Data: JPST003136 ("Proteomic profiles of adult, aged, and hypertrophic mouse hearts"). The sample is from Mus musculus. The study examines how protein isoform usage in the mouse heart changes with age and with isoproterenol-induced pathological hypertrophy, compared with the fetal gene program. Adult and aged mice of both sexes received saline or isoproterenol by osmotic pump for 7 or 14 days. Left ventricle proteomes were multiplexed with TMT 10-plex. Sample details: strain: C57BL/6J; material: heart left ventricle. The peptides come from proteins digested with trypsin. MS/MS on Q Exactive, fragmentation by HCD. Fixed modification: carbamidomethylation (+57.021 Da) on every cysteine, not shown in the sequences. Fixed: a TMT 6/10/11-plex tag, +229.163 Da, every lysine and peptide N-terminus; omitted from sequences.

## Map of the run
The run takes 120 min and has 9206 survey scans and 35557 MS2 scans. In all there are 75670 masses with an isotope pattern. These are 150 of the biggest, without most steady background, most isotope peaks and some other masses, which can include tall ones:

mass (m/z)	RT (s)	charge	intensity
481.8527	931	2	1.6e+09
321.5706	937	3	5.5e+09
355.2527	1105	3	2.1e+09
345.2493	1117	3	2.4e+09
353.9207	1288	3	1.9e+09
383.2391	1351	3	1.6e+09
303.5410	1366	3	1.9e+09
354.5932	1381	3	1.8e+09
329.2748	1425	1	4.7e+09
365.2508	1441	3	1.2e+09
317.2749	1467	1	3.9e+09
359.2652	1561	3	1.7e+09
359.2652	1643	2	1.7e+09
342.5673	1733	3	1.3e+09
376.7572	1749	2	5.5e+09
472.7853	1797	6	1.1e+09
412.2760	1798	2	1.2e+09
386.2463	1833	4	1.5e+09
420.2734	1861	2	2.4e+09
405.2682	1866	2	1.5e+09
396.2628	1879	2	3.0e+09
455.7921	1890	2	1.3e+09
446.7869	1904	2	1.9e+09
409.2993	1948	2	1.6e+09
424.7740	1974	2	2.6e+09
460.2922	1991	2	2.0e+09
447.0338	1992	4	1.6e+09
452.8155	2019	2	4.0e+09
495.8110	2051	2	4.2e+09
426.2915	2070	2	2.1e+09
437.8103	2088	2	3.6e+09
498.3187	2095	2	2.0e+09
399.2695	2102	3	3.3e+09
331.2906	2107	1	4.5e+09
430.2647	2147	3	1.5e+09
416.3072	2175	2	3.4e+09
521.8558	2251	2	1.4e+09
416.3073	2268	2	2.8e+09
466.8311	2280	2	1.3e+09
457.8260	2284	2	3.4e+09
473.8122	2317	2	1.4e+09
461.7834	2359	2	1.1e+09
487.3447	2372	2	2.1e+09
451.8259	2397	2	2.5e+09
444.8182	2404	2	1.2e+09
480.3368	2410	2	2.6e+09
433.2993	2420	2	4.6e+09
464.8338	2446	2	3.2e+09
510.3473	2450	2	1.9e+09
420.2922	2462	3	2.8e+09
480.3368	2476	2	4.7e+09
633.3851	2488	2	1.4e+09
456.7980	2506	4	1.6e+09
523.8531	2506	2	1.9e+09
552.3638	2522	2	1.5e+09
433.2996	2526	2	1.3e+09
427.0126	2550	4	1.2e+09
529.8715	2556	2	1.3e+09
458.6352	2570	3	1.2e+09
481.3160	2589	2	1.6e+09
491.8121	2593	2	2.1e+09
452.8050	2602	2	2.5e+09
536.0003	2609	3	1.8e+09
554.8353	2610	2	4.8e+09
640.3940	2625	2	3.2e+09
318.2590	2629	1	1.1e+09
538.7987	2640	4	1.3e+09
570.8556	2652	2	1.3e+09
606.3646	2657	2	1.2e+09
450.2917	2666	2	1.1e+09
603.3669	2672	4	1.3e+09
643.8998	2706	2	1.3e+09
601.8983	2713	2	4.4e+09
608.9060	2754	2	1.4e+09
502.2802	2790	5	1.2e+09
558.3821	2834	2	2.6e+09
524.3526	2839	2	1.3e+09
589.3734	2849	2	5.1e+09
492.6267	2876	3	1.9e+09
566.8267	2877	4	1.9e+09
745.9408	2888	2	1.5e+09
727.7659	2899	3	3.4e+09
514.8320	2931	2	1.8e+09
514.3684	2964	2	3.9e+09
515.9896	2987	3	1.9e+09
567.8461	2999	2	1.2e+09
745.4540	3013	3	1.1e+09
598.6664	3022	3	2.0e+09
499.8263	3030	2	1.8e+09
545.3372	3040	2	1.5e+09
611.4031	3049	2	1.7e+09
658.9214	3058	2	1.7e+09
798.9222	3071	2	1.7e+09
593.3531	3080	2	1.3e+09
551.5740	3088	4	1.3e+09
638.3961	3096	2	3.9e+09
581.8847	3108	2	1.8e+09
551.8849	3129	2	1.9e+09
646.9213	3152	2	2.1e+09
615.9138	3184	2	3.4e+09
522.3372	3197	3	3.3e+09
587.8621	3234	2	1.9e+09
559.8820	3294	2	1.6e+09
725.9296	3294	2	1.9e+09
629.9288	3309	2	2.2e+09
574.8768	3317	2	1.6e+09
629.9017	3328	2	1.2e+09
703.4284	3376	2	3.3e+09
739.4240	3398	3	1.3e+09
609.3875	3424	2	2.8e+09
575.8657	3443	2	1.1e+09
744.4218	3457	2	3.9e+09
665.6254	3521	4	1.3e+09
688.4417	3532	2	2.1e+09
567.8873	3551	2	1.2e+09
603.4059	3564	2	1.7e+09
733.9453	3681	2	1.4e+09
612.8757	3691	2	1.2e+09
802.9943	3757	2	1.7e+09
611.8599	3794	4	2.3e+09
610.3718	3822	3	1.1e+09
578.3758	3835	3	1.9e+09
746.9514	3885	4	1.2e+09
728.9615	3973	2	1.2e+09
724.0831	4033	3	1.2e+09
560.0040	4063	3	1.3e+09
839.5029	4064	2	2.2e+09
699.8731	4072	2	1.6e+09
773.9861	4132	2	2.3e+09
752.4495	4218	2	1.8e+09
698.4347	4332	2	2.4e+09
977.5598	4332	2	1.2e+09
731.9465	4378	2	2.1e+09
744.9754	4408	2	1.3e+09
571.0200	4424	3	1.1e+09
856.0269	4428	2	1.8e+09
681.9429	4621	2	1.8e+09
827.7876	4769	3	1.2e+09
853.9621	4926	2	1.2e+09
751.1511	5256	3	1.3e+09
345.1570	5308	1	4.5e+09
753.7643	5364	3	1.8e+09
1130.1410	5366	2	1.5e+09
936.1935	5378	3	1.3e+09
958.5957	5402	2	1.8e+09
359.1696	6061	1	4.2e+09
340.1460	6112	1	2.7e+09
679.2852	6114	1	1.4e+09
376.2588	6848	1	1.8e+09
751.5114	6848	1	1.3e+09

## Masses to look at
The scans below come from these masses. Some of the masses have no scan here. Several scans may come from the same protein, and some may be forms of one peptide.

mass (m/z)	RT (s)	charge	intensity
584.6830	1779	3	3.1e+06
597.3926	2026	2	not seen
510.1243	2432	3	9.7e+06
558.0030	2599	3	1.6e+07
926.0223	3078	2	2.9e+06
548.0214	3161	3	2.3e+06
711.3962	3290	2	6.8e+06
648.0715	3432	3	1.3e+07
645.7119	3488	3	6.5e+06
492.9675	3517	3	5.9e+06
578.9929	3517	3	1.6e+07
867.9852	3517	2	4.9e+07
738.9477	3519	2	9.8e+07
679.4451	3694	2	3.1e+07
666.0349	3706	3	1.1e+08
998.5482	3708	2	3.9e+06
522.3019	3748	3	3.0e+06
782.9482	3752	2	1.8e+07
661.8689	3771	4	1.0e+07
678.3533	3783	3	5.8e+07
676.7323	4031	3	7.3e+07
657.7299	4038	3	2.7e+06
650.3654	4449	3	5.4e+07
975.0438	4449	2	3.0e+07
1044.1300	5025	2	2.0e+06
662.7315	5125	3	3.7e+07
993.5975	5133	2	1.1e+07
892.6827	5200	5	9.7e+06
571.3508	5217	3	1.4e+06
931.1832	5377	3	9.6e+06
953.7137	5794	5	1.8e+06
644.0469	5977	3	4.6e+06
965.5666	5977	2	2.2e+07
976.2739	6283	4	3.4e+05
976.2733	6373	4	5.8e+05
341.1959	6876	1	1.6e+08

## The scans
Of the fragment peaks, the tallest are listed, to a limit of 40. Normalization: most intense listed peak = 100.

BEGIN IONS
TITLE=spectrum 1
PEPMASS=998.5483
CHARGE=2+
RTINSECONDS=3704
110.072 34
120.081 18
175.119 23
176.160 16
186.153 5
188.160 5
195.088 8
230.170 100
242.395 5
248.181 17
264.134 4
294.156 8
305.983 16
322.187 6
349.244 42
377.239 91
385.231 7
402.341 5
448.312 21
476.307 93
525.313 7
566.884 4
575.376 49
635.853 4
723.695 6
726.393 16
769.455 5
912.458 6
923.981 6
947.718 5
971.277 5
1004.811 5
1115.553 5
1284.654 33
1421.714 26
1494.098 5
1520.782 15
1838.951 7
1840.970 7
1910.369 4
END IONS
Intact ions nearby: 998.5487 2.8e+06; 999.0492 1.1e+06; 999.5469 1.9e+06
Peptide: FVVHGLTTGEQYIFR (99%)
Assignments: y1 = 175.119, y2 = 322.187, y5 = 726.393, y7 = 912.458, y11 = 1284.654, y12 = 1421.714, y13 = 1520.782, b1 = 377.239, b2 = 476.307, b3 = 575.376, b5 = 769.455, b10(2+) = 635.853, a1 = 349.244, a2 = 448.312, internal-HG = 195.088, internal-VHG = 294.156, imm H = 110.072, imm F = 120.081, intact tag = 230.170

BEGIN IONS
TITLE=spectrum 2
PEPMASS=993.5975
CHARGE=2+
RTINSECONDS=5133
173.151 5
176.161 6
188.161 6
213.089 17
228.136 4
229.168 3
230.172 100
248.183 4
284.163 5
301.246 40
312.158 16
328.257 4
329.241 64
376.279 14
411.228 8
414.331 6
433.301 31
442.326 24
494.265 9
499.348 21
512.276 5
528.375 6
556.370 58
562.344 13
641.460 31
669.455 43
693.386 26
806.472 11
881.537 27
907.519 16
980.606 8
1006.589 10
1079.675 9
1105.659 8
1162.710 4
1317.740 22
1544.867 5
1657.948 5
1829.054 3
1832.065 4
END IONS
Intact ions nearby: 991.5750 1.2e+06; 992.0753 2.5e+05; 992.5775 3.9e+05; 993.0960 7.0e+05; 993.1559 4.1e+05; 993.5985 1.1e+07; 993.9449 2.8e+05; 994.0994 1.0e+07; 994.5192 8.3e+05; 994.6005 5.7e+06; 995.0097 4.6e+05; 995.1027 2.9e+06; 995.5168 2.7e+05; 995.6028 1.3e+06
Peptide: VIGGLPDVVTIMEGK (90%)
Assignments: y1 = 376.279, y2 = 433.301, y3 = 562.344, y4 = 693.386, y5 = 806.472, y6 = 907.519, y7 = 1006.589, y8 = 1105.659, y10 = 1317.740, y13 = 1544.867, y14 = 1657.948, b1 = 329.241, b2 = 442.326, b3 = 499.348, b4 = 556.370, b5 = 669.455, b7 = 881.537, b8 = 980.606, b9 = 1079.675, b10-H2O = 1162.710, a1 = 301.246, a2 = 414.331, a4 = 528.375, a5 = 641.460, internal-PD = 213.089, internal-IGG = 228.136, internal-PDV = 312.158, internal-PDVV = 411.228, internal-PDVVT = 512.276, intact tag = 230.172

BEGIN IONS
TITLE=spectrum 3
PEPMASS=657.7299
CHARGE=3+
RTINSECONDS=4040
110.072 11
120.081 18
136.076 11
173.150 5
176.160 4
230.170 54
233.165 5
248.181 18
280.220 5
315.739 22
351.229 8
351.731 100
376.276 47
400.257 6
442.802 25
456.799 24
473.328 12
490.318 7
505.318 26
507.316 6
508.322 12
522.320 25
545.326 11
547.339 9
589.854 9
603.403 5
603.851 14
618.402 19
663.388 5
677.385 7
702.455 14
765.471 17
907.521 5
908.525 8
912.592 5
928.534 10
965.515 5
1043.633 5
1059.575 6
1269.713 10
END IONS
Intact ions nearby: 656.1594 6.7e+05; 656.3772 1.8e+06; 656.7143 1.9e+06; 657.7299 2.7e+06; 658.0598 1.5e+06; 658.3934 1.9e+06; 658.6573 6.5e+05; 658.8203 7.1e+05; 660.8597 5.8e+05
Peptide: KDPLMYFIEK (90%)
Assignments: y1 = 376.276, y2 = 505.318, y3 = 618.402, y4 = 765.471, y5 = 928.534, y6 = 1059.575, y8 = 1269.713, b2 = 702.455, b2(2+) = 351.731, b3(2+) = 400.257, b4 = 912.592, b4(2+) = 456.799, b5 = 1043.633, b5(2+) = 522.320, b6(2+) = 603.851, b7(2+) = 677.385, imm F = 120.081, imm Y = 136.076, intact tag = 230.170

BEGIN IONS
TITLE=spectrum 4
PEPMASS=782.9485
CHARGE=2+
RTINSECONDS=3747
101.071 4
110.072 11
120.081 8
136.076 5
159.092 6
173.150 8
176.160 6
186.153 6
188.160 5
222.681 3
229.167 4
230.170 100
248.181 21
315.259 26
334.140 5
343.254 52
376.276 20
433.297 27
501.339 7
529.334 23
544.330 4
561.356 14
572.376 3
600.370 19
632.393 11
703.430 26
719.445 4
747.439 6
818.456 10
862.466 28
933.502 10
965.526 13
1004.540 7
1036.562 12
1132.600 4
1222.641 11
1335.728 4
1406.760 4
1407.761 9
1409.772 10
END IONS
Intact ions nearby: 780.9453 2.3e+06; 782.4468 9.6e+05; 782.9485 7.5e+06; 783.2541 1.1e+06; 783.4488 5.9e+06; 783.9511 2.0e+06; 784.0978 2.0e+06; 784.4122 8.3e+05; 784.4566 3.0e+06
Peptide: LWAFDAAQGK (99%)
Assignments: y1 = 376.276, y2 = 433.297, y3 = 561.356, y4 = 632.393, y5 = 703.430, y6 = 818.456, y7 = 965.526, y8 = 1036.562, y9 = 1222.641, b1 = 343.254, b2 = 529.334, b3 = 600.370, b4 = 747.439, b5 = 862.466, b6 = 933.502, b7 = 1004.540, b8 = 1132.600, y3-NH3 = 544.330, a1 = 315.259, a2 = 501.339, a3 = 572.376, a4 = 719.445, internal-AFD = 334.140, imm Q = 101.071, imm F = 120.081, imm W = 159.092, intact tag = 230.170

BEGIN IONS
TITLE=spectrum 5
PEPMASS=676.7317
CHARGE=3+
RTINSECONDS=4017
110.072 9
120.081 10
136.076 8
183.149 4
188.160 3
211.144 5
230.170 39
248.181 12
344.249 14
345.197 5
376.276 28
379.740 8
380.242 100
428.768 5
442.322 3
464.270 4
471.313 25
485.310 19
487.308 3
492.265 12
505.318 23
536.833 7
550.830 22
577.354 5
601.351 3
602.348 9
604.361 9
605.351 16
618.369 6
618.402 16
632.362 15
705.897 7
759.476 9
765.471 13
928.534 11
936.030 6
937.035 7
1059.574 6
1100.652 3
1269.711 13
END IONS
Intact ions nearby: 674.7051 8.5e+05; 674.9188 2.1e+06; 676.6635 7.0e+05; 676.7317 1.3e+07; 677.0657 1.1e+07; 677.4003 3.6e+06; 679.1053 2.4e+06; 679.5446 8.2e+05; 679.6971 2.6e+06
Relative to scan 3, the neutral mass is about 57.01 Da heavier. Shared peaks include scan 3's y1, y2, y3, y4, y5, y6 and y8. Moved by the same mass, divided by the ion's charge: that scan's b2 to 759.476 (b3 here), b2(2+) to 380.242 (b3(2+) here), b3(2+) to 428.768 (b4(2+) here), b4(2+) to 485.310 (b5(2+) here), b5 to 1100.652 (b6 here).
Peptide: GKDPLMYFIEK (99%)
Assignments: y1 = 376.276, y2 = 505.318, y3 = 618.402, y4 = 765.471, y5 = 928.534, y6 = 1059.574, y8 = 1269.711, b3 = 759.476, b3(2+) = 380.242, b4(2+) = 428.768, b5(2+) = 485.310, b6 = 1100.652, b6(2+) = 550.830, b7(2+) = 632.362, b8(2+) = 705.897, y2-H2O = 487.308, internal-PL-CO = 183.149, internal-PL = 211.144, imm F = 120.081, imm Y = 136.076, intact tag = 230.170

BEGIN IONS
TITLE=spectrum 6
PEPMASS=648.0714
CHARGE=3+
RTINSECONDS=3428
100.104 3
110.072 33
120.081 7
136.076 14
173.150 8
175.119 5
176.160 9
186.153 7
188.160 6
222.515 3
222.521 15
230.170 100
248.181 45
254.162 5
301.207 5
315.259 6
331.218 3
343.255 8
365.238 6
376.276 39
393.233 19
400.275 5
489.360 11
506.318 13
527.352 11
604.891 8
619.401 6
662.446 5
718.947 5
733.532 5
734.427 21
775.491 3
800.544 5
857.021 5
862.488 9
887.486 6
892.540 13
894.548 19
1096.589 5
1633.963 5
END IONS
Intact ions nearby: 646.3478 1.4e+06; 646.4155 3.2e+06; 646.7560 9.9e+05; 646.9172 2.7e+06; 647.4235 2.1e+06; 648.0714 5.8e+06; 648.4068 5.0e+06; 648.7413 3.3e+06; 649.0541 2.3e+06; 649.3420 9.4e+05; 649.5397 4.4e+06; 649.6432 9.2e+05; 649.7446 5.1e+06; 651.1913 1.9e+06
Peptide: YLLDQYALKK (99%)
Assignments: y1 = 376.276, y2 = 733.532, y6(2+) = 604.891, y8(2+) = 718.947, y9(2+) = 775.491, b1 = 393.233, b2 = 506.318, b3 = 619.401, b4 = 734.427, b5 = 862.488, b7 = 1096.589, a1 = 365.238, imm Y = 136.076, intact tag = 230.170

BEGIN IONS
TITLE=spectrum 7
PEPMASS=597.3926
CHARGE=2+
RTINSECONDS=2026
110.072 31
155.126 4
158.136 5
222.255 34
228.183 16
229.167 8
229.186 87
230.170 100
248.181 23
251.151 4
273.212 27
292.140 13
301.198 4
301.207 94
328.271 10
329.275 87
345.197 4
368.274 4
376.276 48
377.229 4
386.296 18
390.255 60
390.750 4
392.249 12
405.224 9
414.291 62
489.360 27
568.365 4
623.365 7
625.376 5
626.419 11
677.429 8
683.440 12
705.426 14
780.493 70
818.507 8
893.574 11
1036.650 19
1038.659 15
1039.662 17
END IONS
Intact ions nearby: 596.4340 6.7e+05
Peptide: ALPGHLK (99%)
Assignments: y1 = 376.276, y2 = 489.360, y3 = 626.419, y4 = 683.440, y5 = 780.493, y5(2+) = 390.750, y6 = 893.574, b1 = 301.207, b2 = 414.291, b4 = 568.365, b5 = 705.426, b6 = 818.507, a1 = 273.212, a2 = 386.296, a5 = 677.429, internal-HL = 251.151, internal-PGH = 292.140, internal-LPGH = 405.224, imm H = 110.072, intact tag = 230.170

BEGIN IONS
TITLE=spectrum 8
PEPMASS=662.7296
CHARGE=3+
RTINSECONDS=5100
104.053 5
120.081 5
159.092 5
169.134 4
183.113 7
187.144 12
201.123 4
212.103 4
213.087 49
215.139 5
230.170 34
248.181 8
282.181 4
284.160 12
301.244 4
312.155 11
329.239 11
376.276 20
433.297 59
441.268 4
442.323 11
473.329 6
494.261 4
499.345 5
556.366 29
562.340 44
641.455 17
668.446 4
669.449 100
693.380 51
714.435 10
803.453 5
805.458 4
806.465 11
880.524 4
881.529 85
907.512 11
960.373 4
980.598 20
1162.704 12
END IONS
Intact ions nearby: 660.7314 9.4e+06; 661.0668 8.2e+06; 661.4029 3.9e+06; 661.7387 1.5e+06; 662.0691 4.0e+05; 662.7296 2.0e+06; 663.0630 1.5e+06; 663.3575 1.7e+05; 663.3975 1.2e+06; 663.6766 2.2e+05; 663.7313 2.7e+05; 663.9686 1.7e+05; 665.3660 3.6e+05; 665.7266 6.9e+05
The same neutral mass as scan 2, in a different charge state. Recurring here: that scan's b7, b8, y1, y2, y3, y4, y5 and y6.
Peptide: VIGGLPDVVTIMEGK (99%)
Assignments: y1 = 376.276, y2 = 433.297, y3 = 562.340, y4 = 693.380, y5 = 806.465, y6 = 907.512, b1 = 329.239, b2 = 442.323, b3 = 499.345, b4 = 556.366, b5 = 669.449, b7 = 881.529, b8 = 980.598, b10-H2O = 1162.704, a1 = 301.244, a5 = 641.455, internal-VT-H2O = 183.113, internal-TI-CO = 187.144, internal-VT = 201.123, internal-PD = 213.087, internal-TI = 215.139, internal-PDV = 312.155, imm M = 104.053, intact tag = 230.170

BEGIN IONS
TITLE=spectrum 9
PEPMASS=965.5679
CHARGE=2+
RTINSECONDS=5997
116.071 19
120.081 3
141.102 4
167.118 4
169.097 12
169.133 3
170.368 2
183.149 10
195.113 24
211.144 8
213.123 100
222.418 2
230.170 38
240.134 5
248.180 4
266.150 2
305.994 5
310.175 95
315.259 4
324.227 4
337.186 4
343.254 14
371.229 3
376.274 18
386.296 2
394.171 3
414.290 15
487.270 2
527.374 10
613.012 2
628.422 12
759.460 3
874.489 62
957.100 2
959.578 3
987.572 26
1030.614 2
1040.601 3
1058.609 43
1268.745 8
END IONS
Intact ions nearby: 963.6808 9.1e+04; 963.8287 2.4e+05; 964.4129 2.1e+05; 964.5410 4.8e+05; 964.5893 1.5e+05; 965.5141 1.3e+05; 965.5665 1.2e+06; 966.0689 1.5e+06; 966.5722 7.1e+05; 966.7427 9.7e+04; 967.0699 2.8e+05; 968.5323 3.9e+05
Peptide: IALTMDLAPLLPAAPPP (99%)
Assignments: y1 = 116.071, y2 = 213.123, y3 = 310.175, b1 = 343.254, b2 = 414.290, b3 = 527.374, b4 = 628.422, b5 = 759.460, b6 = 874.489, b7 = 987.572, b8 = 1058.609, b10 = 1268.745, y2-H2O = 195.113, b8-H2O = 1040.601, a1 = 315.259, a2 = 386.296, a7 = 959.578, a8 = 1030.614, internal-AP-CO = 141.102, internal-AP = 169.097, internal-PL-CO = 183.149, internal-PL = 211.144, internal-PAA = 240.134, internal-APP = 266.150, internal-PLL = 324.227, internal-PAAP = 337.186, intact tag = 230.170

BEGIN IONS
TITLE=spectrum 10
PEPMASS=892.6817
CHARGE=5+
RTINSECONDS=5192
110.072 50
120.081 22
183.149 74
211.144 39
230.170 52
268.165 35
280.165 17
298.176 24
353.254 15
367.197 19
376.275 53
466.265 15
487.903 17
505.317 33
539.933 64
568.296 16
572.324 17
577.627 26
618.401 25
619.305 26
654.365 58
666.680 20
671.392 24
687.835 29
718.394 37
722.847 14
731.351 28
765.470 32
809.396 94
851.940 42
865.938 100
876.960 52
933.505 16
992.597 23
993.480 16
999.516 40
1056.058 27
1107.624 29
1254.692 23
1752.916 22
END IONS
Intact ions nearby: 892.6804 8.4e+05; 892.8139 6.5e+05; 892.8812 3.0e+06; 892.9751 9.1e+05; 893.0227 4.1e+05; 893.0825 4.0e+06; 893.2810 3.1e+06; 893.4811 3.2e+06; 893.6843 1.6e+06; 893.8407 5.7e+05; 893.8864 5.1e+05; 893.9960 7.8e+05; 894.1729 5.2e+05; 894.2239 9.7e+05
Peptide: YRGEEEPFHSVGLPIGLPLSSVIPYTHFDVQFLEK (99%)
Assignments: y1 = 376.275, y2 = 505.317, y3 = 618.401, y4 = 765.470, y6 = 992.597, y7 = 1107.624, y8 = 1254.692, y12 = 1752.916, y12(2+) = 876.960, y13(2+) = 933.505, b6 = 993.480, b8(2+) = 619.305, b9(2+) = 687.835, b10(2+) = 731.351, b10(3+) = 487.903, b12(2+) = 809.396, b12(3+) = 539.933, b13(2+) = 865.938, b13(3+) = 577.627, b16(2+) = 999.516, b16(3+) = 666.680, b17(2+) = 1056.058, internal-LP-CO = 183.149, internal-LP = 211.144, internal-GLP = 268.165, internal-PLS-H2O = 280.165, internal-PLS = 298.176, imm H = 110.072, imm F = 120.081, intact tag = 230.170

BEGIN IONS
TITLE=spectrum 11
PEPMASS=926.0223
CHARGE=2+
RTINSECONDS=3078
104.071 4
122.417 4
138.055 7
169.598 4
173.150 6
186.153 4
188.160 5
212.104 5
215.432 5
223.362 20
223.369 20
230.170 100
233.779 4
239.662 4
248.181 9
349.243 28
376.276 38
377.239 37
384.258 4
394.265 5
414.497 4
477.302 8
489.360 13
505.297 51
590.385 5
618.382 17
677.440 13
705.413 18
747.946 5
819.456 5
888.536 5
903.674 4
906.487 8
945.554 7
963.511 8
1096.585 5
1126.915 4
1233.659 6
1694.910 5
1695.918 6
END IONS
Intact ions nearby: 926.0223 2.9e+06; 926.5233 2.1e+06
Peptide: FQLSNSGPNSTLK (99%)
Assignments: y1 = 376.276, y2 = 489.360, y4 = 677.440, y6 = 888.536, y7 = 945.554, y10 = 1233.659, b1 = 377.239, b2 = 505.297, b3 = 618.382, b4 = 705.413, b5 = 819.456, b6 = 906.487, b7 = 963.511, a1 = 349.243, a2 = 477.302, a3 = 590.385, internal-PN = 212.104, intact tag = 230.170

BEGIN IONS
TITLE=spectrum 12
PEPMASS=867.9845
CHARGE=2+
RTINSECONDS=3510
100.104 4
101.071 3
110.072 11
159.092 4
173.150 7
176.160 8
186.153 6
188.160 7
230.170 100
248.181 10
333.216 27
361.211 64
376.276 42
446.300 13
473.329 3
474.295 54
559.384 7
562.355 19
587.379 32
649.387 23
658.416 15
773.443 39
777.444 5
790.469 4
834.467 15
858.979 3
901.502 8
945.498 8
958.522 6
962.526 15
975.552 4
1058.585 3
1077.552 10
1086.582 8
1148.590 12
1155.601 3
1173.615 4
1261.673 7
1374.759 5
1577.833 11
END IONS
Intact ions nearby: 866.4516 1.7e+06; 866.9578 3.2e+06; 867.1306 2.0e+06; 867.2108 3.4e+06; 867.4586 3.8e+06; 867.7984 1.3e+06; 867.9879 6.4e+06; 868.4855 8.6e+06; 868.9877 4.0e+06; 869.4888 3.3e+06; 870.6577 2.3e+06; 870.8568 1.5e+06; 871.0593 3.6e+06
Peptide: MLLADQGQSWK (99%)
Assignments: y1 = 376.276, y2 = 562.355, y3 = 649.387, y4 = 777.444, y5 = 834.467, y6 = 962.526, y7 = 1077.552, y8 = 1148.590, y9 = 1261.673, y10 = 1374.759, b1 = 361.211, b2 = 474.295, b3 = 587.379, b4 = 658.416, b5 = 773.443, b6 = 901.502, b7 = 958.522, b8 = 1086.582, b9 = 1173.615, y6-NH3 = 945.498, b9-H2O = 1155.601, a1 = 333.216, a2 = 446.300, a3 = 559.384, a8 = 1058.585, precursor-H2O(2+) = 858.979, imm Q = 101.071, imm W = 159.092, intact tag = 230.170

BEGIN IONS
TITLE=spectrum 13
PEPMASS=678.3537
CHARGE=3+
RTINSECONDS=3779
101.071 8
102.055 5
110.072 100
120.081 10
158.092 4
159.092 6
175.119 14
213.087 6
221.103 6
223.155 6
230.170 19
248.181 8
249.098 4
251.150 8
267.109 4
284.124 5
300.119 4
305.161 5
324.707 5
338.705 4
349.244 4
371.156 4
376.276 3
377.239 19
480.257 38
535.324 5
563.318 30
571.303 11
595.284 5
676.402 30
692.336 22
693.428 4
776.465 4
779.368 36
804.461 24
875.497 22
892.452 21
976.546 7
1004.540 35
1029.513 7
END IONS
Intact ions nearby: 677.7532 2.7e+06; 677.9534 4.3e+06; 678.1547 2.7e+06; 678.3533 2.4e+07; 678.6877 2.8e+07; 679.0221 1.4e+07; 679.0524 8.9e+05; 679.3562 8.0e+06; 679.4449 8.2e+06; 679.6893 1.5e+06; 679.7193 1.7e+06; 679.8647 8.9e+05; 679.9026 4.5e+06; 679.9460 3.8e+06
Peptide: FWLQAEHLSPDASFR (99%)
Assignments: y1 = 175.119, y4 = 480.257, y5 = 595.284, y6 = 692.336, y7 = 779.368, y8 = 892.452, y9 = 1029.513, b1 = 377.239, b2 = 563.318, b3 = 676.402, b4 = 804.461, b5 = 875.497, b6 = 1004.540, b7(2+) = 571.303, y1-NH3 = 158.092, y2-NH3 = 305.161, a1 = 349.244, a2 = 535.324, a4 = 776.465, a6 = 976.546, internal-PD = 213.087, internal-HL-CO = 223.155, internal-EH-H2O = 249.098, internal-HL = 251.150, internal-EH = 267.109, internal-PDA = 284.124, internal-SPD = 300.119, internal-SPDA = 371.156, imm Q = 101.071, imm E = 102.055, imm H = 110.072, imm F = 120.081, imm W = 159.092, intact tag = 230.170

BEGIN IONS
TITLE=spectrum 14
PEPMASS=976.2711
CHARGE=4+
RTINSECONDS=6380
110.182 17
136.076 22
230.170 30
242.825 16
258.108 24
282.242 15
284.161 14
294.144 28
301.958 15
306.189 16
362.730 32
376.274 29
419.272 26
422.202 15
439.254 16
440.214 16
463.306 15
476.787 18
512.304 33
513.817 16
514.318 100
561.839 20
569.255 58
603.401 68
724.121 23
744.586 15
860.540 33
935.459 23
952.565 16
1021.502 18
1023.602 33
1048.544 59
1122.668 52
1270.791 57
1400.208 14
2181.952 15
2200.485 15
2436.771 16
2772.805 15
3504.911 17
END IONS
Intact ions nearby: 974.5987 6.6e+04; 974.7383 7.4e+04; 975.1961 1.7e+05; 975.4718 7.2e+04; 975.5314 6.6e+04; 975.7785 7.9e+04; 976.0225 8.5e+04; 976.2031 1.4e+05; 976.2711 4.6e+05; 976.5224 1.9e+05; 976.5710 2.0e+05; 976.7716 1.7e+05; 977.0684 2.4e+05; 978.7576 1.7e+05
Peptide: GVQPLLDAVLEYLPNPSEVQNYAILN[+0.9840]QNDSK at M+1 (50%) / GVQPLLDAVLEYLPNPSEVQNYAILNQN[+0.9840]DSK at M+1 (30%) / GVQPLLDAVLEYLPNPSEVQNYAILNQ[+0.9840]NDSK at M+1 (10%)
Assignments (first sequence): y1 = 376.274, y2 = 463.306, y6 = 935.459, y7 = 1048.544, b3 = 514.318, b7 = 952.565, b8 = 1023.602, b9 = 1122.668, internal-PLLD = 439.254, imm Y = 136.076, intact tag = 230.170

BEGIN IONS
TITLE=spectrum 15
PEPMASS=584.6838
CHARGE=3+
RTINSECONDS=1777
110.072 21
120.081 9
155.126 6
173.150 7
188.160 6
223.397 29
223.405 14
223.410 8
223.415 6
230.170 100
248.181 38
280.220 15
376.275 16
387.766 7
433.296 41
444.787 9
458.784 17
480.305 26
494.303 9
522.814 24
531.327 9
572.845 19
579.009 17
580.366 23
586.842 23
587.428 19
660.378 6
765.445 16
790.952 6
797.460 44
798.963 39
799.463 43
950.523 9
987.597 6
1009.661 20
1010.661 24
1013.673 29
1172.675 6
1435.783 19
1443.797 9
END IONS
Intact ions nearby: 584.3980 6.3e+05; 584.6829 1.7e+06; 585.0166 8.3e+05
Peptide: KQSGGAGQFGK (99%)
Assignments: y1 = 376.275, y2 = 433.296, y3 = 580.366, y5 = 765.445, y8 = 950.523, b1 = 587.428, b5(2+) = 458.784, b6 = 987.597, b6(2+) = 494.303, b7(2+) = 522.814, b8 = 1172.675, b8(2+) = 586.842, b9(2+) = 660.378, precursor-NH3(3+) = 579.009, imm F = 120.081, intact tag = 230.170

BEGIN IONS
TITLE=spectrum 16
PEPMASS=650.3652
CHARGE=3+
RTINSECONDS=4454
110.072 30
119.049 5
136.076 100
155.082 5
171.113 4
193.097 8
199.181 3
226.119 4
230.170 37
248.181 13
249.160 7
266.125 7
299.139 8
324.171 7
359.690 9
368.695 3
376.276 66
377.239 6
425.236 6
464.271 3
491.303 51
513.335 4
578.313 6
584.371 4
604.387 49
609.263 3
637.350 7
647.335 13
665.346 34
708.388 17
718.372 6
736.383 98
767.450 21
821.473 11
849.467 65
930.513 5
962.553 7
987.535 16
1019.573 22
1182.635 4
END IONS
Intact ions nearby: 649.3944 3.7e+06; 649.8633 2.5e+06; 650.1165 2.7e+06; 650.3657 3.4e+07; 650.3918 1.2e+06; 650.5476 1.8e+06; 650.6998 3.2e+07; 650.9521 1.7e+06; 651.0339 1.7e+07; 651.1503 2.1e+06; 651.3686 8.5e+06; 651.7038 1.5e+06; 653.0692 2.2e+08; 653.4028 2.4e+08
Peptide: FSGGSAIIGYYLDK (99%)
Assignments: y1 = 376.276, y2 = 491.303, y3 = 604.387, y4 = 767.450, y5 = 930.513, y6 = 987.535, b1 = 377.239, b2 = 464.271, b4 = 578.313, b5 = 665.346, b6 = 736.383, b7 = 849.467, b8 = 962.553, b9 = 1019.573, b10 = 1182.635, b5-H2O = 647.335, b6-H2O = 718.372, a5 = 637.350, a6 = 708.388, a7 = 821.473, internal-IG = 171.113, imm Y = 136.076, intact tag = 230.170

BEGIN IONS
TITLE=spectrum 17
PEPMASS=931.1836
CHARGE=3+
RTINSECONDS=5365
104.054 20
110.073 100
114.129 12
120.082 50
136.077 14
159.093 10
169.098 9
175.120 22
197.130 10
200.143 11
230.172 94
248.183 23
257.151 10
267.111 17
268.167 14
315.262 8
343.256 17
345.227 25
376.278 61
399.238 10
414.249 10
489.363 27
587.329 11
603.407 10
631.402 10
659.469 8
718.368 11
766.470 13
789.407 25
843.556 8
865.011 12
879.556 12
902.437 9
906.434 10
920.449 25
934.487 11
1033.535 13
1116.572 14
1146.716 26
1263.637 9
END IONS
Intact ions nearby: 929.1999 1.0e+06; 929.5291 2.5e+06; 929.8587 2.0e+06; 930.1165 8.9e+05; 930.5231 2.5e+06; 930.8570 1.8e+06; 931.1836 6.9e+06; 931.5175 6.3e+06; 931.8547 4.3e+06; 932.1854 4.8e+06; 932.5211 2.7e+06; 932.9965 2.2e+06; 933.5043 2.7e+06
Peptide: IEDMAMLTH[+15.9949]LNEPAVLYNLK at M+2 (90%)
Assignments: y1 = 376.278, y2 = 489.363, y3 = 603.407, y4 = 766.470, y5 = 879.556, y8 = 1146.716, b1 = 343.256, b3 = 587.329, b4 = 718.368, b5 = 789.407, b6 = 920.449, b7 = 1033.535, b6-H2O = 902.437, b8-H2O = 1116.572, a1 = 315.262, internal-PA = 169.098, internal-PAV = 268.167, imm M = 104.054, imm H = 110.073, imm Y = 136.077, intact tag = 230.172

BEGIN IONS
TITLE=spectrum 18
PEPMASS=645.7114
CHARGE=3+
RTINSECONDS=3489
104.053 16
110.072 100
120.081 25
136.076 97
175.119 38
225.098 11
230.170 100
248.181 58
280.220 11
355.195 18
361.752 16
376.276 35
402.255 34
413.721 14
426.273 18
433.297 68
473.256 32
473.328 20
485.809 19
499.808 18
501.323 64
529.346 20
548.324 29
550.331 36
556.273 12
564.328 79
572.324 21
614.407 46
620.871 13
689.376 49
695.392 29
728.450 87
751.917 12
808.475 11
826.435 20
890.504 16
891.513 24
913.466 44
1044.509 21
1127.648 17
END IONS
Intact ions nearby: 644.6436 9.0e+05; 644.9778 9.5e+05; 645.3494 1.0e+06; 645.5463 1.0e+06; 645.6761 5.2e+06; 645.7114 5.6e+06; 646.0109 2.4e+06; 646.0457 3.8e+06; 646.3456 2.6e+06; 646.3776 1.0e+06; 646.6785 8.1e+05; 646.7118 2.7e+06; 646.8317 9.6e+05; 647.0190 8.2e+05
Peptide: KYTFEIFDGK (99%)
Assignments: y1 = 376.276, y2 = 433.297, y3 = 548.324, y4 = 695.392, y5 = 808.475, b3(2+) = 426.273, b4(2+) = 499.808, b5 = 1127.648, b5(2+) = 564.328, b6(2+) = 620.871, b8(2+) = 751.917, imm F = 120.081, imm Y = 136.076, intact tag = 230.170

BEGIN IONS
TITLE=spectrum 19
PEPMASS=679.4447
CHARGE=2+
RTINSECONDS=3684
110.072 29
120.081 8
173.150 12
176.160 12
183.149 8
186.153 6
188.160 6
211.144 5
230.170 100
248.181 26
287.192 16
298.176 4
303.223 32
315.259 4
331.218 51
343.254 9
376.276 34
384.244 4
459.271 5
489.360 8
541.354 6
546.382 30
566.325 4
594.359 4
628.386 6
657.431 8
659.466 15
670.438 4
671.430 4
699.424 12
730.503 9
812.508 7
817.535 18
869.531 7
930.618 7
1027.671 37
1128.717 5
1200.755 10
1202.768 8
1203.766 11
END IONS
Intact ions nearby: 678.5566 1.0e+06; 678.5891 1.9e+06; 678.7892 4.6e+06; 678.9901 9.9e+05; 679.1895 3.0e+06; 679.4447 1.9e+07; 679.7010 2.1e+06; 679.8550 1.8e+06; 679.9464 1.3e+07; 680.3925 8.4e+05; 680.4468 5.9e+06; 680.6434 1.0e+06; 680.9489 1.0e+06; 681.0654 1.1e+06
Peptide: TPLSALGLK (90%)
Assignments: y1 = 376.276, y2 = 489.360, y3 = 546.382, y4 = 659.466, y5 = 730.503, y6 = 817.535, y7 = 930.618, y8 = 1027.671, b1 = 331.218, b3 = 541.354, b4 = 628.386, b5 = 699.424, b6 = 812.508, b7 = 869.531, a1 = 303.223, a5 = 671.430, precursor-H2O(2+) = 670.438, internal-PL-CO = 183.149, internal-PL = 211.144, internal-PLS = 298.176, intact tag = 230.170

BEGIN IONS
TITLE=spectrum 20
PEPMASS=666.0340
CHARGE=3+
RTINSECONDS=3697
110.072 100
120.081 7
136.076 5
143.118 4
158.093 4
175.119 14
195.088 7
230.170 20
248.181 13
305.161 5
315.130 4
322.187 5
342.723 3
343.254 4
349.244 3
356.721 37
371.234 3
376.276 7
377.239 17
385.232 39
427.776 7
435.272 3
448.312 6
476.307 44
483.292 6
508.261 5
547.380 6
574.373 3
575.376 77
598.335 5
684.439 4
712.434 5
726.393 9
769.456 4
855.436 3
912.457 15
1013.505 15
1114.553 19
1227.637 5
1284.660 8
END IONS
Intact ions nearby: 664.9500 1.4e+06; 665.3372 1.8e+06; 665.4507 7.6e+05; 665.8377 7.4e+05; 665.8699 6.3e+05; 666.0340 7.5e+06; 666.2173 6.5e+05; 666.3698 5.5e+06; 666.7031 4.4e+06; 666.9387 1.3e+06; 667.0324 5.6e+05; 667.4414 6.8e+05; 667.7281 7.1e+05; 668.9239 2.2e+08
Same neutral mass as scan 1, at another charge and at about the same time. Recurring here: that scan's b2, b3, b5, y1, y2, y5, y7 and y11.
Peptide: FVVHGLTTGEQYIFR (99%)
Assignments: y1 = 175.119, y2 = 322.187, y3 = 435.272, y4 = 598.335, y5 = 726.393, y6 = 855.436, y7 = 912.457, y8 = 1013.505, y9 = 1114.553, y10 = 1227.637, y11 = 1284.660, b1 = 377.239, b2 = 476.307, b3 = 575.376, b4 = 712.434, b4(2+) = 356.721, b5 = 769.456, b5(2+) = 385.232, y1-NH3 = 158.093, y2-NH3 = 305.161, b7-H2O(2+) = 483.292, a1 = 349.244, a2 = 448.312, a3 = 547.380, a4 = 684.439, internal-HG = 195.088, internal-GEQ = 315.130, imm H = 110.072, imm F = 120.081, imm Y = 136.076, intact tag = 230.170

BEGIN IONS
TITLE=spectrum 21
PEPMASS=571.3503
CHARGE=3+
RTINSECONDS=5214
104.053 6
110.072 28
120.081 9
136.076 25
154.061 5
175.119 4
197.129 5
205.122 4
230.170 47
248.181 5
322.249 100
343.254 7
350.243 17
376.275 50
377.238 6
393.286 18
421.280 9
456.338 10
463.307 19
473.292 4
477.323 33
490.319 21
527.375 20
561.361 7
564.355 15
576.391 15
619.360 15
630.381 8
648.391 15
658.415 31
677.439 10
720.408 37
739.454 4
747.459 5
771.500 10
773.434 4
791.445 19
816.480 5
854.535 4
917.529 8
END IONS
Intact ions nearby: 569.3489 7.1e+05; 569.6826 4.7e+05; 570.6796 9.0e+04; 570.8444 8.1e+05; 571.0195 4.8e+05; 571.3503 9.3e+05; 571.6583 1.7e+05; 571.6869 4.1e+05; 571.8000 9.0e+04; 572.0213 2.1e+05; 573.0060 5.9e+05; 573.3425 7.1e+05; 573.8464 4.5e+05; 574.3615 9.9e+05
Peptide: LLAMLTTYVTK (99%)
Assignments: y1 = 376.275, y2 = 477.323, y3 = 576.391, y4 = 739.454, b1 = 343.254, b2 = 456.338, b3 = 527.375, b4 = 658.415, b5 = 771.500, b6-H2O = 854.535, imm M = 104.053, imm Y = 136.076, intact tag = 230.170
Probable co-eluting peptide: FLASVSTVLTSK, 3+, precursor 571.02. Ions: y2 = 463.307, b2 = 490.319, b3 = 561.361, y3 = 564.355, b4 = 648.391, y4 = 677.439, b5 = 747.459

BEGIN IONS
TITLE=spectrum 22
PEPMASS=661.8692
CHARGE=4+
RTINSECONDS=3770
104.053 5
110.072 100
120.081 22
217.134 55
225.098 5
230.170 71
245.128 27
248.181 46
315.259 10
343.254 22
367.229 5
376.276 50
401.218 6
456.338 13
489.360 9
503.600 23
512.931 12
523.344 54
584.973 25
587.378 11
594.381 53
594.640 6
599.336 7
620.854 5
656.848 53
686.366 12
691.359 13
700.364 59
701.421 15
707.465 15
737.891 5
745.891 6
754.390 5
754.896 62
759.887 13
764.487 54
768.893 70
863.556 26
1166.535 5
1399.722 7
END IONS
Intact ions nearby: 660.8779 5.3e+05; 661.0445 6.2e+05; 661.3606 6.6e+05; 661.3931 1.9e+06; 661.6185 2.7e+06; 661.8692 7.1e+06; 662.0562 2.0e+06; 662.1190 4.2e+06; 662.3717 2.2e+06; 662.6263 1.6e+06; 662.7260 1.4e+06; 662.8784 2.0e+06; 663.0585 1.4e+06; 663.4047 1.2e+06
Peptide: ILMNPQRDDSHPFVGLAFK at M+1 (99%)
Assignments: y1 = 376.276, y2 = 523.344, y3 = 594.381, y4 = 707.465, y5 = 764.487, y6 = 863.556, y16(3+) = 686.366, b1 = 343.254, b2 = 456.338, b3 = 587.378, b4 = 701.421, b8(2+) = 599.336, b9(2+) = 656.848, b10 = 1399.722, b10(2+) = 700.364, b11(2+) = 768.893, b11(3+) = 512.931, b10-H2O(2+) = 691.359, b11-H2O(2+) = 759.887, a1 = 315.259, internal-PF-CO = 217.134, internal-SH = 225.098, internal-PF = 245.128, internal-PFVG = 401.218, imm M = 104.053, imm H = 110.072, imm F = 120.081, intact tag = 230.170

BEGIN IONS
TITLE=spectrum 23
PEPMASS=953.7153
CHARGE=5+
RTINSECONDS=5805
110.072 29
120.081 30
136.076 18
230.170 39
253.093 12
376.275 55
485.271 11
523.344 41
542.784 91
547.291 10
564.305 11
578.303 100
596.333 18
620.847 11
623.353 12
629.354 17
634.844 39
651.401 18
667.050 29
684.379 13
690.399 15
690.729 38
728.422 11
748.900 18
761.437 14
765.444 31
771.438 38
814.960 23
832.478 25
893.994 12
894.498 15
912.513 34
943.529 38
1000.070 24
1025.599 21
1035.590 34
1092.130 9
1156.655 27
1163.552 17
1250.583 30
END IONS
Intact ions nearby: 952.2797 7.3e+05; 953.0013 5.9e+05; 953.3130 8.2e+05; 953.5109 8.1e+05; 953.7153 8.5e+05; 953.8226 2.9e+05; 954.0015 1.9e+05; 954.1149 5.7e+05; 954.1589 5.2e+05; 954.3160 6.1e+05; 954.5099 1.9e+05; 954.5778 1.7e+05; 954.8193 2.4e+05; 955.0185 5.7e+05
Peptide: DVGRKPPTFGDASVIALELLNSGYEFDEGSIIFNQFK at M+3 (75%) / DVGRKPPTFGDASVIALELLN[+0.9840]SGYEFDEGSIIFNQFK at M+2 (15%)
Assignments (first sequence): y1 = 376.275, y2 = 523.344, y3 = 651.401, y4 = 765.444, y5 = 912.513, y6 = 1025.599, b11(2+) = 814.960, b13(2+) = 893.994, b13(3+) = 596.333, b14(2+) = 943.529, b14(3+) = 629.354, b15(2+) = 1000.070, b15(3+) = 667.050, b16(2+) = 1035.590, b16(3+) = 690.729, b17(2+) = 1092.130, b17(3+) = 728.422, b18(2+) = 1156.655, b18(3+) = 771.438, imm F = 120.081, imm Y = 136.076, intact tag = 230.170, b13(2+) iso1 = 894.498

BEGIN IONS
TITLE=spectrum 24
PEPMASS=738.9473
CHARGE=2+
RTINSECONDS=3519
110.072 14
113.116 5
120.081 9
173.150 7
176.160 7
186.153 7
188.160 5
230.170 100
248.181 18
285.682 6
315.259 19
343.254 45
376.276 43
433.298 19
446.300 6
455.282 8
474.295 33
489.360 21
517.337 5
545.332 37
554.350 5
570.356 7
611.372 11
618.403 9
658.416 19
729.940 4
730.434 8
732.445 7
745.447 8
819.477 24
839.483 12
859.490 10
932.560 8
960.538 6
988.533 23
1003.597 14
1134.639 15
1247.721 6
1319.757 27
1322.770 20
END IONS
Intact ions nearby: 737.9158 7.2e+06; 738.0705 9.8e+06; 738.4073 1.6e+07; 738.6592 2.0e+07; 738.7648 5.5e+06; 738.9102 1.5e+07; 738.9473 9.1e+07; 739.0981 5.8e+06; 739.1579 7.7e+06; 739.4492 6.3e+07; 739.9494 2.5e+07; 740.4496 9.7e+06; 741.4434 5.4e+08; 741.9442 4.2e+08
Peptide: LMALSNEIK (99%)
Assignments: y1 = 376.276, y2 = 489.360, y3 = 618.403, y4 = 732.445, y5 = 819.477, y6 = 932.560, y7 = 1003.597, y8 = 1134.639, b1 = 343.254, b2 = 474.295, b3 = 545.332, b4 = 658.416, b5 = 745.447, b6 = 859.490, b7 = 988.533, a1 = 315.259, a2 = 446.300, a3 = 517.337, a7 = 960.538, precursor-H2O(2+) = 729.940, precursor-NH3(2+) = 730.434, intact tag = 230.170

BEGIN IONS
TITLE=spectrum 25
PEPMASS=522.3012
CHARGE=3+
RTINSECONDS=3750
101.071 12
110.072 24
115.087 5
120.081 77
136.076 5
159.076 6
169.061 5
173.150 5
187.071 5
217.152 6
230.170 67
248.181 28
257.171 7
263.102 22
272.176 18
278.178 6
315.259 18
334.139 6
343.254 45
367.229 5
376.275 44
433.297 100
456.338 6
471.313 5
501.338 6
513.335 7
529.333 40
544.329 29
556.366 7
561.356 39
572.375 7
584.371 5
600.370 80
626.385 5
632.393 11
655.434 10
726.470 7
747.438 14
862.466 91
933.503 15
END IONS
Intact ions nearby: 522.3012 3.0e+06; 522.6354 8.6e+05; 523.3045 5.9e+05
The same neutral mass as scan 4, at another charge and at about the same time. Shared peaks include scan 4's b3, b4, b5, b6, y1, y2, y3 and y4.
Peptide: LWAFDAAQGK (99%)
Assignments: y1 = 376.275, y2 = 433.297, y2(2+) = 217.152, y3 = 561.356, y4 = 632.393, b1 = 343.254, b2 = 529.333, b3 = 600.370, b4 = 747.438, b5 = 862.466, b6 = 933.503, y3-NH3 = 544.329, a1 = 315.259, a2 = 501.338, a3 = 572.375, internal-DA-CO = 159.076, internal-DA = 187.071, internal-FD = 263.102, internal-AFD = 334.139, imm Q = 101.071, imm F = 120.081, intact tag = 230.170

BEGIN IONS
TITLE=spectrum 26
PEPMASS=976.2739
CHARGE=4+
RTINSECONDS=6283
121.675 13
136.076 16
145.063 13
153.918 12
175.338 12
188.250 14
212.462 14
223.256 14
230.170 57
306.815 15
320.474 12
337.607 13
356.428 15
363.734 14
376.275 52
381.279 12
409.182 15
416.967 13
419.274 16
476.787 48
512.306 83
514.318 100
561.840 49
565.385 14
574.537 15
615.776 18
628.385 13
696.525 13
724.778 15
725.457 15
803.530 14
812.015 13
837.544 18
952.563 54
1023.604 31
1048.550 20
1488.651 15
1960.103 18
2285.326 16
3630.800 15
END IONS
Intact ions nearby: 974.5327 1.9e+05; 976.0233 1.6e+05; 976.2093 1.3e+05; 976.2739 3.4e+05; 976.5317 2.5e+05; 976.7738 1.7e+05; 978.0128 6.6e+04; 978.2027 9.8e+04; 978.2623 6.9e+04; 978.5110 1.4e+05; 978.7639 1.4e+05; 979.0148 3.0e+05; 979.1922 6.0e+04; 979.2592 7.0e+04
Peptide: GVQPLLDAVLEYLPNPSEVQNYAILN[+0.9840]QNDSK at M+1 (30%) / GVQPLLDAVLEYLPNPSEVQNYAILNQN[+0.9840]DSK at M+1 (20%) / GVQPLLDAVLEYLPNPSEVQNYAILNQ[+0.9840]NDSK at M+1 (5%)
Assignments (first sequence): y1 = 376.275, y7 = 1048.550, b3 = 514.318, b6 = 837.544, b7 = 952.563, b8 = 1023.604, imm Y = 136.076, intact tag = 230.170

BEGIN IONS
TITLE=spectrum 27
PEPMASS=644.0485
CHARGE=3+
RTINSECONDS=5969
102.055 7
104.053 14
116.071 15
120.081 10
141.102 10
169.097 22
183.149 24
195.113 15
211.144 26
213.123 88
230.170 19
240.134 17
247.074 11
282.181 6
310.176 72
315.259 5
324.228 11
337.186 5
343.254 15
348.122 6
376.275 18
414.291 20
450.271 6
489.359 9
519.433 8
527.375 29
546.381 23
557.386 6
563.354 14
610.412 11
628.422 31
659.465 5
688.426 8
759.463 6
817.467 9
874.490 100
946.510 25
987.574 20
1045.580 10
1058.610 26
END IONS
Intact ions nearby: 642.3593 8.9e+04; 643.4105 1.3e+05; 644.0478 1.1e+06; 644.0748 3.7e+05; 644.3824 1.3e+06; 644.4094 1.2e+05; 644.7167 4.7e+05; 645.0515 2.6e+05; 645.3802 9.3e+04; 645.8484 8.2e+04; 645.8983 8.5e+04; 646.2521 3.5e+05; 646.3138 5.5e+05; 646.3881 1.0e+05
The same neutral mass as scan 9, at another charge and at about the same time. Shared peaks include scan 9's b4, b5, b6, b7, b8, y1, y2 and y3.
Peptide: IALTMDLAPLLPAAPPP (99%)
Assignments: y1 = 116.071, y2 = 213.123, y3 = 310.176, b1 = 343.254, b2 = 414.291, b3 = 527.375, b4 = 628.422, b5 = 759.463, b6 = 874.490, b7 = 987.574, b8 = 1058.610, y2-H2O = 195.113, b4-H2O = 610.412, a1 = 315.259, internal-AP-CO = 141.102, internal-AP = 169.097, internal-PL-CO = 183.149, internal-PL = 211.144, internal-PAA = 240.134, internal-MD = 247.074, internal-LAP = 282.181, internal-PLL = 324.228, internal-PAAP = 337.186, internal-TMD = 348.122, internal-PLLPAA = 563.354, imm M = 104.053, intact tag = 230.170

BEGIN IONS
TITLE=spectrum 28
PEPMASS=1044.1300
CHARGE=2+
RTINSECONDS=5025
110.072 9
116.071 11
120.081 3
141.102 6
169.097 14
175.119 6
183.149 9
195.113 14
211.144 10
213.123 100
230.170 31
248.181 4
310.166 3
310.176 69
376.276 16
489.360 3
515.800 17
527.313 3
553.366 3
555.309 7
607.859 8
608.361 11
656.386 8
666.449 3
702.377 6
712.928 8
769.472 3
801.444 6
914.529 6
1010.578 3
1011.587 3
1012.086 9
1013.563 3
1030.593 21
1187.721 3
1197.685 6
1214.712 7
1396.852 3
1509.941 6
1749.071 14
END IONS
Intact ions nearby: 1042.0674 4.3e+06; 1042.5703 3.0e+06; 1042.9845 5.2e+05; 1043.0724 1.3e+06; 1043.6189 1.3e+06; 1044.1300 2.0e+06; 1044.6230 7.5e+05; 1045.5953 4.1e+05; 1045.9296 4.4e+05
Peptide: RIALTMDLAPLLPAAPPP at M+1 (90%)
Assignments: y1 = 116.071, y2 = 213.123, y3 = 310.176, b7 = 1030.593, b9 = 1214.712, b9(2+) = 607.859, b10(2+) = 656.386, b11(2+) = 712.928, b12(2+) = 769.472, y2-H2O = 195.113, b3-NH3 = 553.366, b4-NH3 = 666.449, b7-NH3 = 1013.563, b9-NH3 = 1197.685, internal-AP-CO = 141.102, internal-AP = 169.097, internal-PL-CO = 183.149, internal-PL = 211.144, intact tag = 230.170, b9(2+) iso1 = 608.361

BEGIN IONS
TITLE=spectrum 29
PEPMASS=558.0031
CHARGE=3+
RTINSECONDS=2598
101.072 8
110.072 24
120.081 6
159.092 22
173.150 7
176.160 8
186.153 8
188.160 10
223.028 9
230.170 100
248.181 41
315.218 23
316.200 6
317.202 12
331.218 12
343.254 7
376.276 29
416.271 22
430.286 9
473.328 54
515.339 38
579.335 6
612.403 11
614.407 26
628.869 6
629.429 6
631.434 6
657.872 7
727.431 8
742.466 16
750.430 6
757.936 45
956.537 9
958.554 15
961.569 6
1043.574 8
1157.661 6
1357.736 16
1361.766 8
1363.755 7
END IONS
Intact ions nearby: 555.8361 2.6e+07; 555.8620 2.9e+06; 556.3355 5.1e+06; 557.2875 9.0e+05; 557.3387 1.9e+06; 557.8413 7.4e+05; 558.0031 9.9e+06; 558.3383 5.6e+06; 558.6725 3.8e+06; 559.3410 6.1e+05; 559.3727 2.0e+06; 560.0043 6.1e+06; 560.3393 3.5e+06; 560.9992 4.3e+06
Peptide: SVVVQWDRPK (99%)
Assignments: y1 = 376.276, y2 = 473.328, y3 = 629.429, y3(2+) = 315.218, y7 = 1157.661, y7(2+) = 579.335, y8(2+) = 628.869, b1 = 317.202, b2 = 416.271, b3 = 515.339, b4 = 614.407, b5 = 742.466, b7 = 1043.574, y3-NH3 = 612.403, y4-NH3 = 727.431, imm Q = 101.072, imm W = 159.092, intact tag = 230.170

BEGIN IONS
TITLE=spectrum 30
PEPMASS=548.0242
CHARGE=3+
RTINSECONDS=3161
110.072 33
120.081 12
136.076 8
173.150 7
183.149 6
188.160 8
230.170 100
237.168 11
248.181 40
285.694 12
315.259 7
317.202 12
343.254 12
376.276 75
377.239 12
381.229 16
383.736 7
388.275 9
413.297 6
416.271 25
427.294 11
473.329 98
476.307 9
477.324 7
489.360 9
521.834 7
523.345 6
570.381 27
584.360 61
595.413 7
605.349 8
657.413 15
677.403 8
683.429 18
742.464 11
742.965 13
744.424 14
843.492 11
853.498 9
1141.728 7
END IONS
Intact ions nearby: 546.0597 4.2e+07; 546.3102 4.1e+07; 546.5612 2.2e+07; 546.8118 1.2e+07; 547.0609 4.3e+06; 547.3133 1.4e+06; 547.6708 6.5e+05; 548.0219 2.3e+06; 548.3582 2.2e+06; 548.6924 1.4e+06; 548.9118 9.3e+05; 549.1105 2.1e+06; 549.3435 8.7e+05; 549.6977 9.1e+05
Peptide: FVERVPLVPK (90%)
Assignments: y1 = 376.276, y2 = 473.329, y2(2+) = 237.168, b1 = 377.239, b2 = 476.307, b3 = 605.349, b4(2+) = 381.229, b4-NH3 = 744.424, b5-NH3 = 843.492, imm F = 120.081, intact tag = 230.170

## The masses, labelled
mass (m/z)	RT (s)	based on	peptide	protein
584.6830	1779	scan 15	KQSGGAGQFGK	Gfm1
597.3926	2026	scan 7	ALPGHLK	Gstp1 (or a close relative)
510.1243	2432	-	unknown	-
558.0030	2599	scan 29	SVVVQWDRPK	Myom2
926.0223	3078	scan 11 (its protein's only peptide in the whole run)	FQLSNSGPNSTLK	Esyt2 (rests on one peptide)
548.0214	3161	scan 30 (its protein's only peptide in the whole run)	FVERVPLVPK	Mrpl16 (rests on one peptide)
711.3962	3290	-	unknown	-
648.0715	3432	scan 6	YLLDQYALKK	Myom2
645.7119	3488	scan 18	KYTFEIFDGK	Myom2
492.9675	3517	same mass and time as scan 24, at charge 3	LMALSNEIK	Myom2
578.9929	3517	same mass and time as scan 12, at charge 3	MLLADQGQSWK	Gstp1 (or a close relative)
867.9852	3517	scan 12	MLLADQGQSWK	Gstp1 (or a close relative)
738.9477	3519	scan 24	LMALSNEIK	Myom2
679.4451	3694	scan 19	TPLSALGLK	-
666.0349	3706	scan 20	FVVHGLTTGEQYIFR	Myom2
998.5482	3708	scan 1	FVVHGLTTGEQYIFR	Myom2
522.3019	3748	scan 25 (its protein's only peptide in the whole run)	LWAFDAAQGK	Ambp (rests on one peptide)
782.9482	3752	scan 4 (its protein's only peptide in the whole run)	LWAFDAAQGK	Ambp (rests on one peptide)
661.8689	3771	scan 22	ILMNPQRDDSHPFVGLAFK at M+1	Gfm1
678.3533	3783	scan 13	FWLQAEHLSPDASFR	Myom2
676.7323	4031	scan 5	GKDPLMYFIEK	Myom2
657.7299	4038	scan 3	KDPLMYFIEK	Myom2
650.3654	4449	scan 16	FSGGSAIIGYYLDK	Myom2
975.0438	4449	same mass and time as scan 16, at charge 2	FSGGSAIIGYYLDK	Myom2
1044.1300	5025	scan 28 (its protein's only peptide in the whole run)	RIALTMDLAPLLPAAPPP at M+1	UPF0598 protein C8orf82 homolog (Q8VE95) (rests on one peptide)
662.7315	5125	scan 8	VIGGLPDVVTIMEGK	Myom2
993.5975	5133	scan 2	VIGGLPDVVTIMEGK	Myom2
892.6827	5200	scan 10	YRGEEEPFHSVGLPIGLPLSSVIPYTHFDVQFLEK	Myom2
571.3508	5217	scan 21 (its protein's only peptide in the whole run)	LLAMLTTYVTK	Protein C19orf12 homolog (Q8WUR0) (rests on one peptide)
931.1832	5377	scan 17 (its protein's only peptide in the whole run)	IEDMAMLTH[+15.9949]LNEPAVLYNLK at M+2	Myh3 (rests on one peptide)
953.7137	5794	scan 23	DVGRKPPTFGDASVIALELLNSGYEFDEGSIIFNQFK at M+3 (uncertain)	Atp5f1c
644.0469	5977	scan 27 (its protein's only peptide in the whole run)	IALTMDLAPLLPAAPPP	UPF0598 protein C8orf82 homolog (Q8VE95) (rests on one peptide)
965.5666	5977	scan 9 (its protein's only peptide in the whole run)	IALTMDLAPLLPAAPPP	UPF0598 protein C8orf82 homolog (Q8VE95) (rests on one peptide)
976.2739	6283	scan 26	GVQPLLDAVLEYLPNPSEVQNYAILN[+0.9840]QNDSK at M+1 (only a guess)	Gfm1, if the peptide is right
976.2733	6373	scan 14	GVQPLLDAVLEYLPNPSEVQNYAILN[+0.9840]QNDSK at M+1 (uncertain)	Gfm1
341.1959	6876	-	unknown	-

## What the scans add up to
- Scans 1, 2, 3, 5, 6, 8, 10, 13, 16, 18, 20, 24 and 29: 11 peptides of Myomesin 2 (Myom2, Q14BI5). These scans cover residues 27-36, 249-283, 538-548, 627-636, 669-683, 736-749, 1004-1012, 1034-1048, 1300-1309 and 1346-1360 of its 1463 residues.
- Scans 7 and 12: 2 peptides of Glutathione S-transferase P 1 (Gstp1, P19157). These scans cover residues 20-30 and 122-128 of its 210 residues. Each could also come from a close relative.
- Scans 9, 27 and 28: 2 peptides of UPF0598 protein C8orf82 homolog (Q8VE95). These scans cover residues 201-218 of its 218 residues.
- Scans 14, 15 and 22: 3 peptides of Elongation factor G, mitochondrial (Gfm1, Q8K0D5). These scans cover residues 306-336, 341-359 and 541-551 of its 751 residues. Scan 26 may belong here too.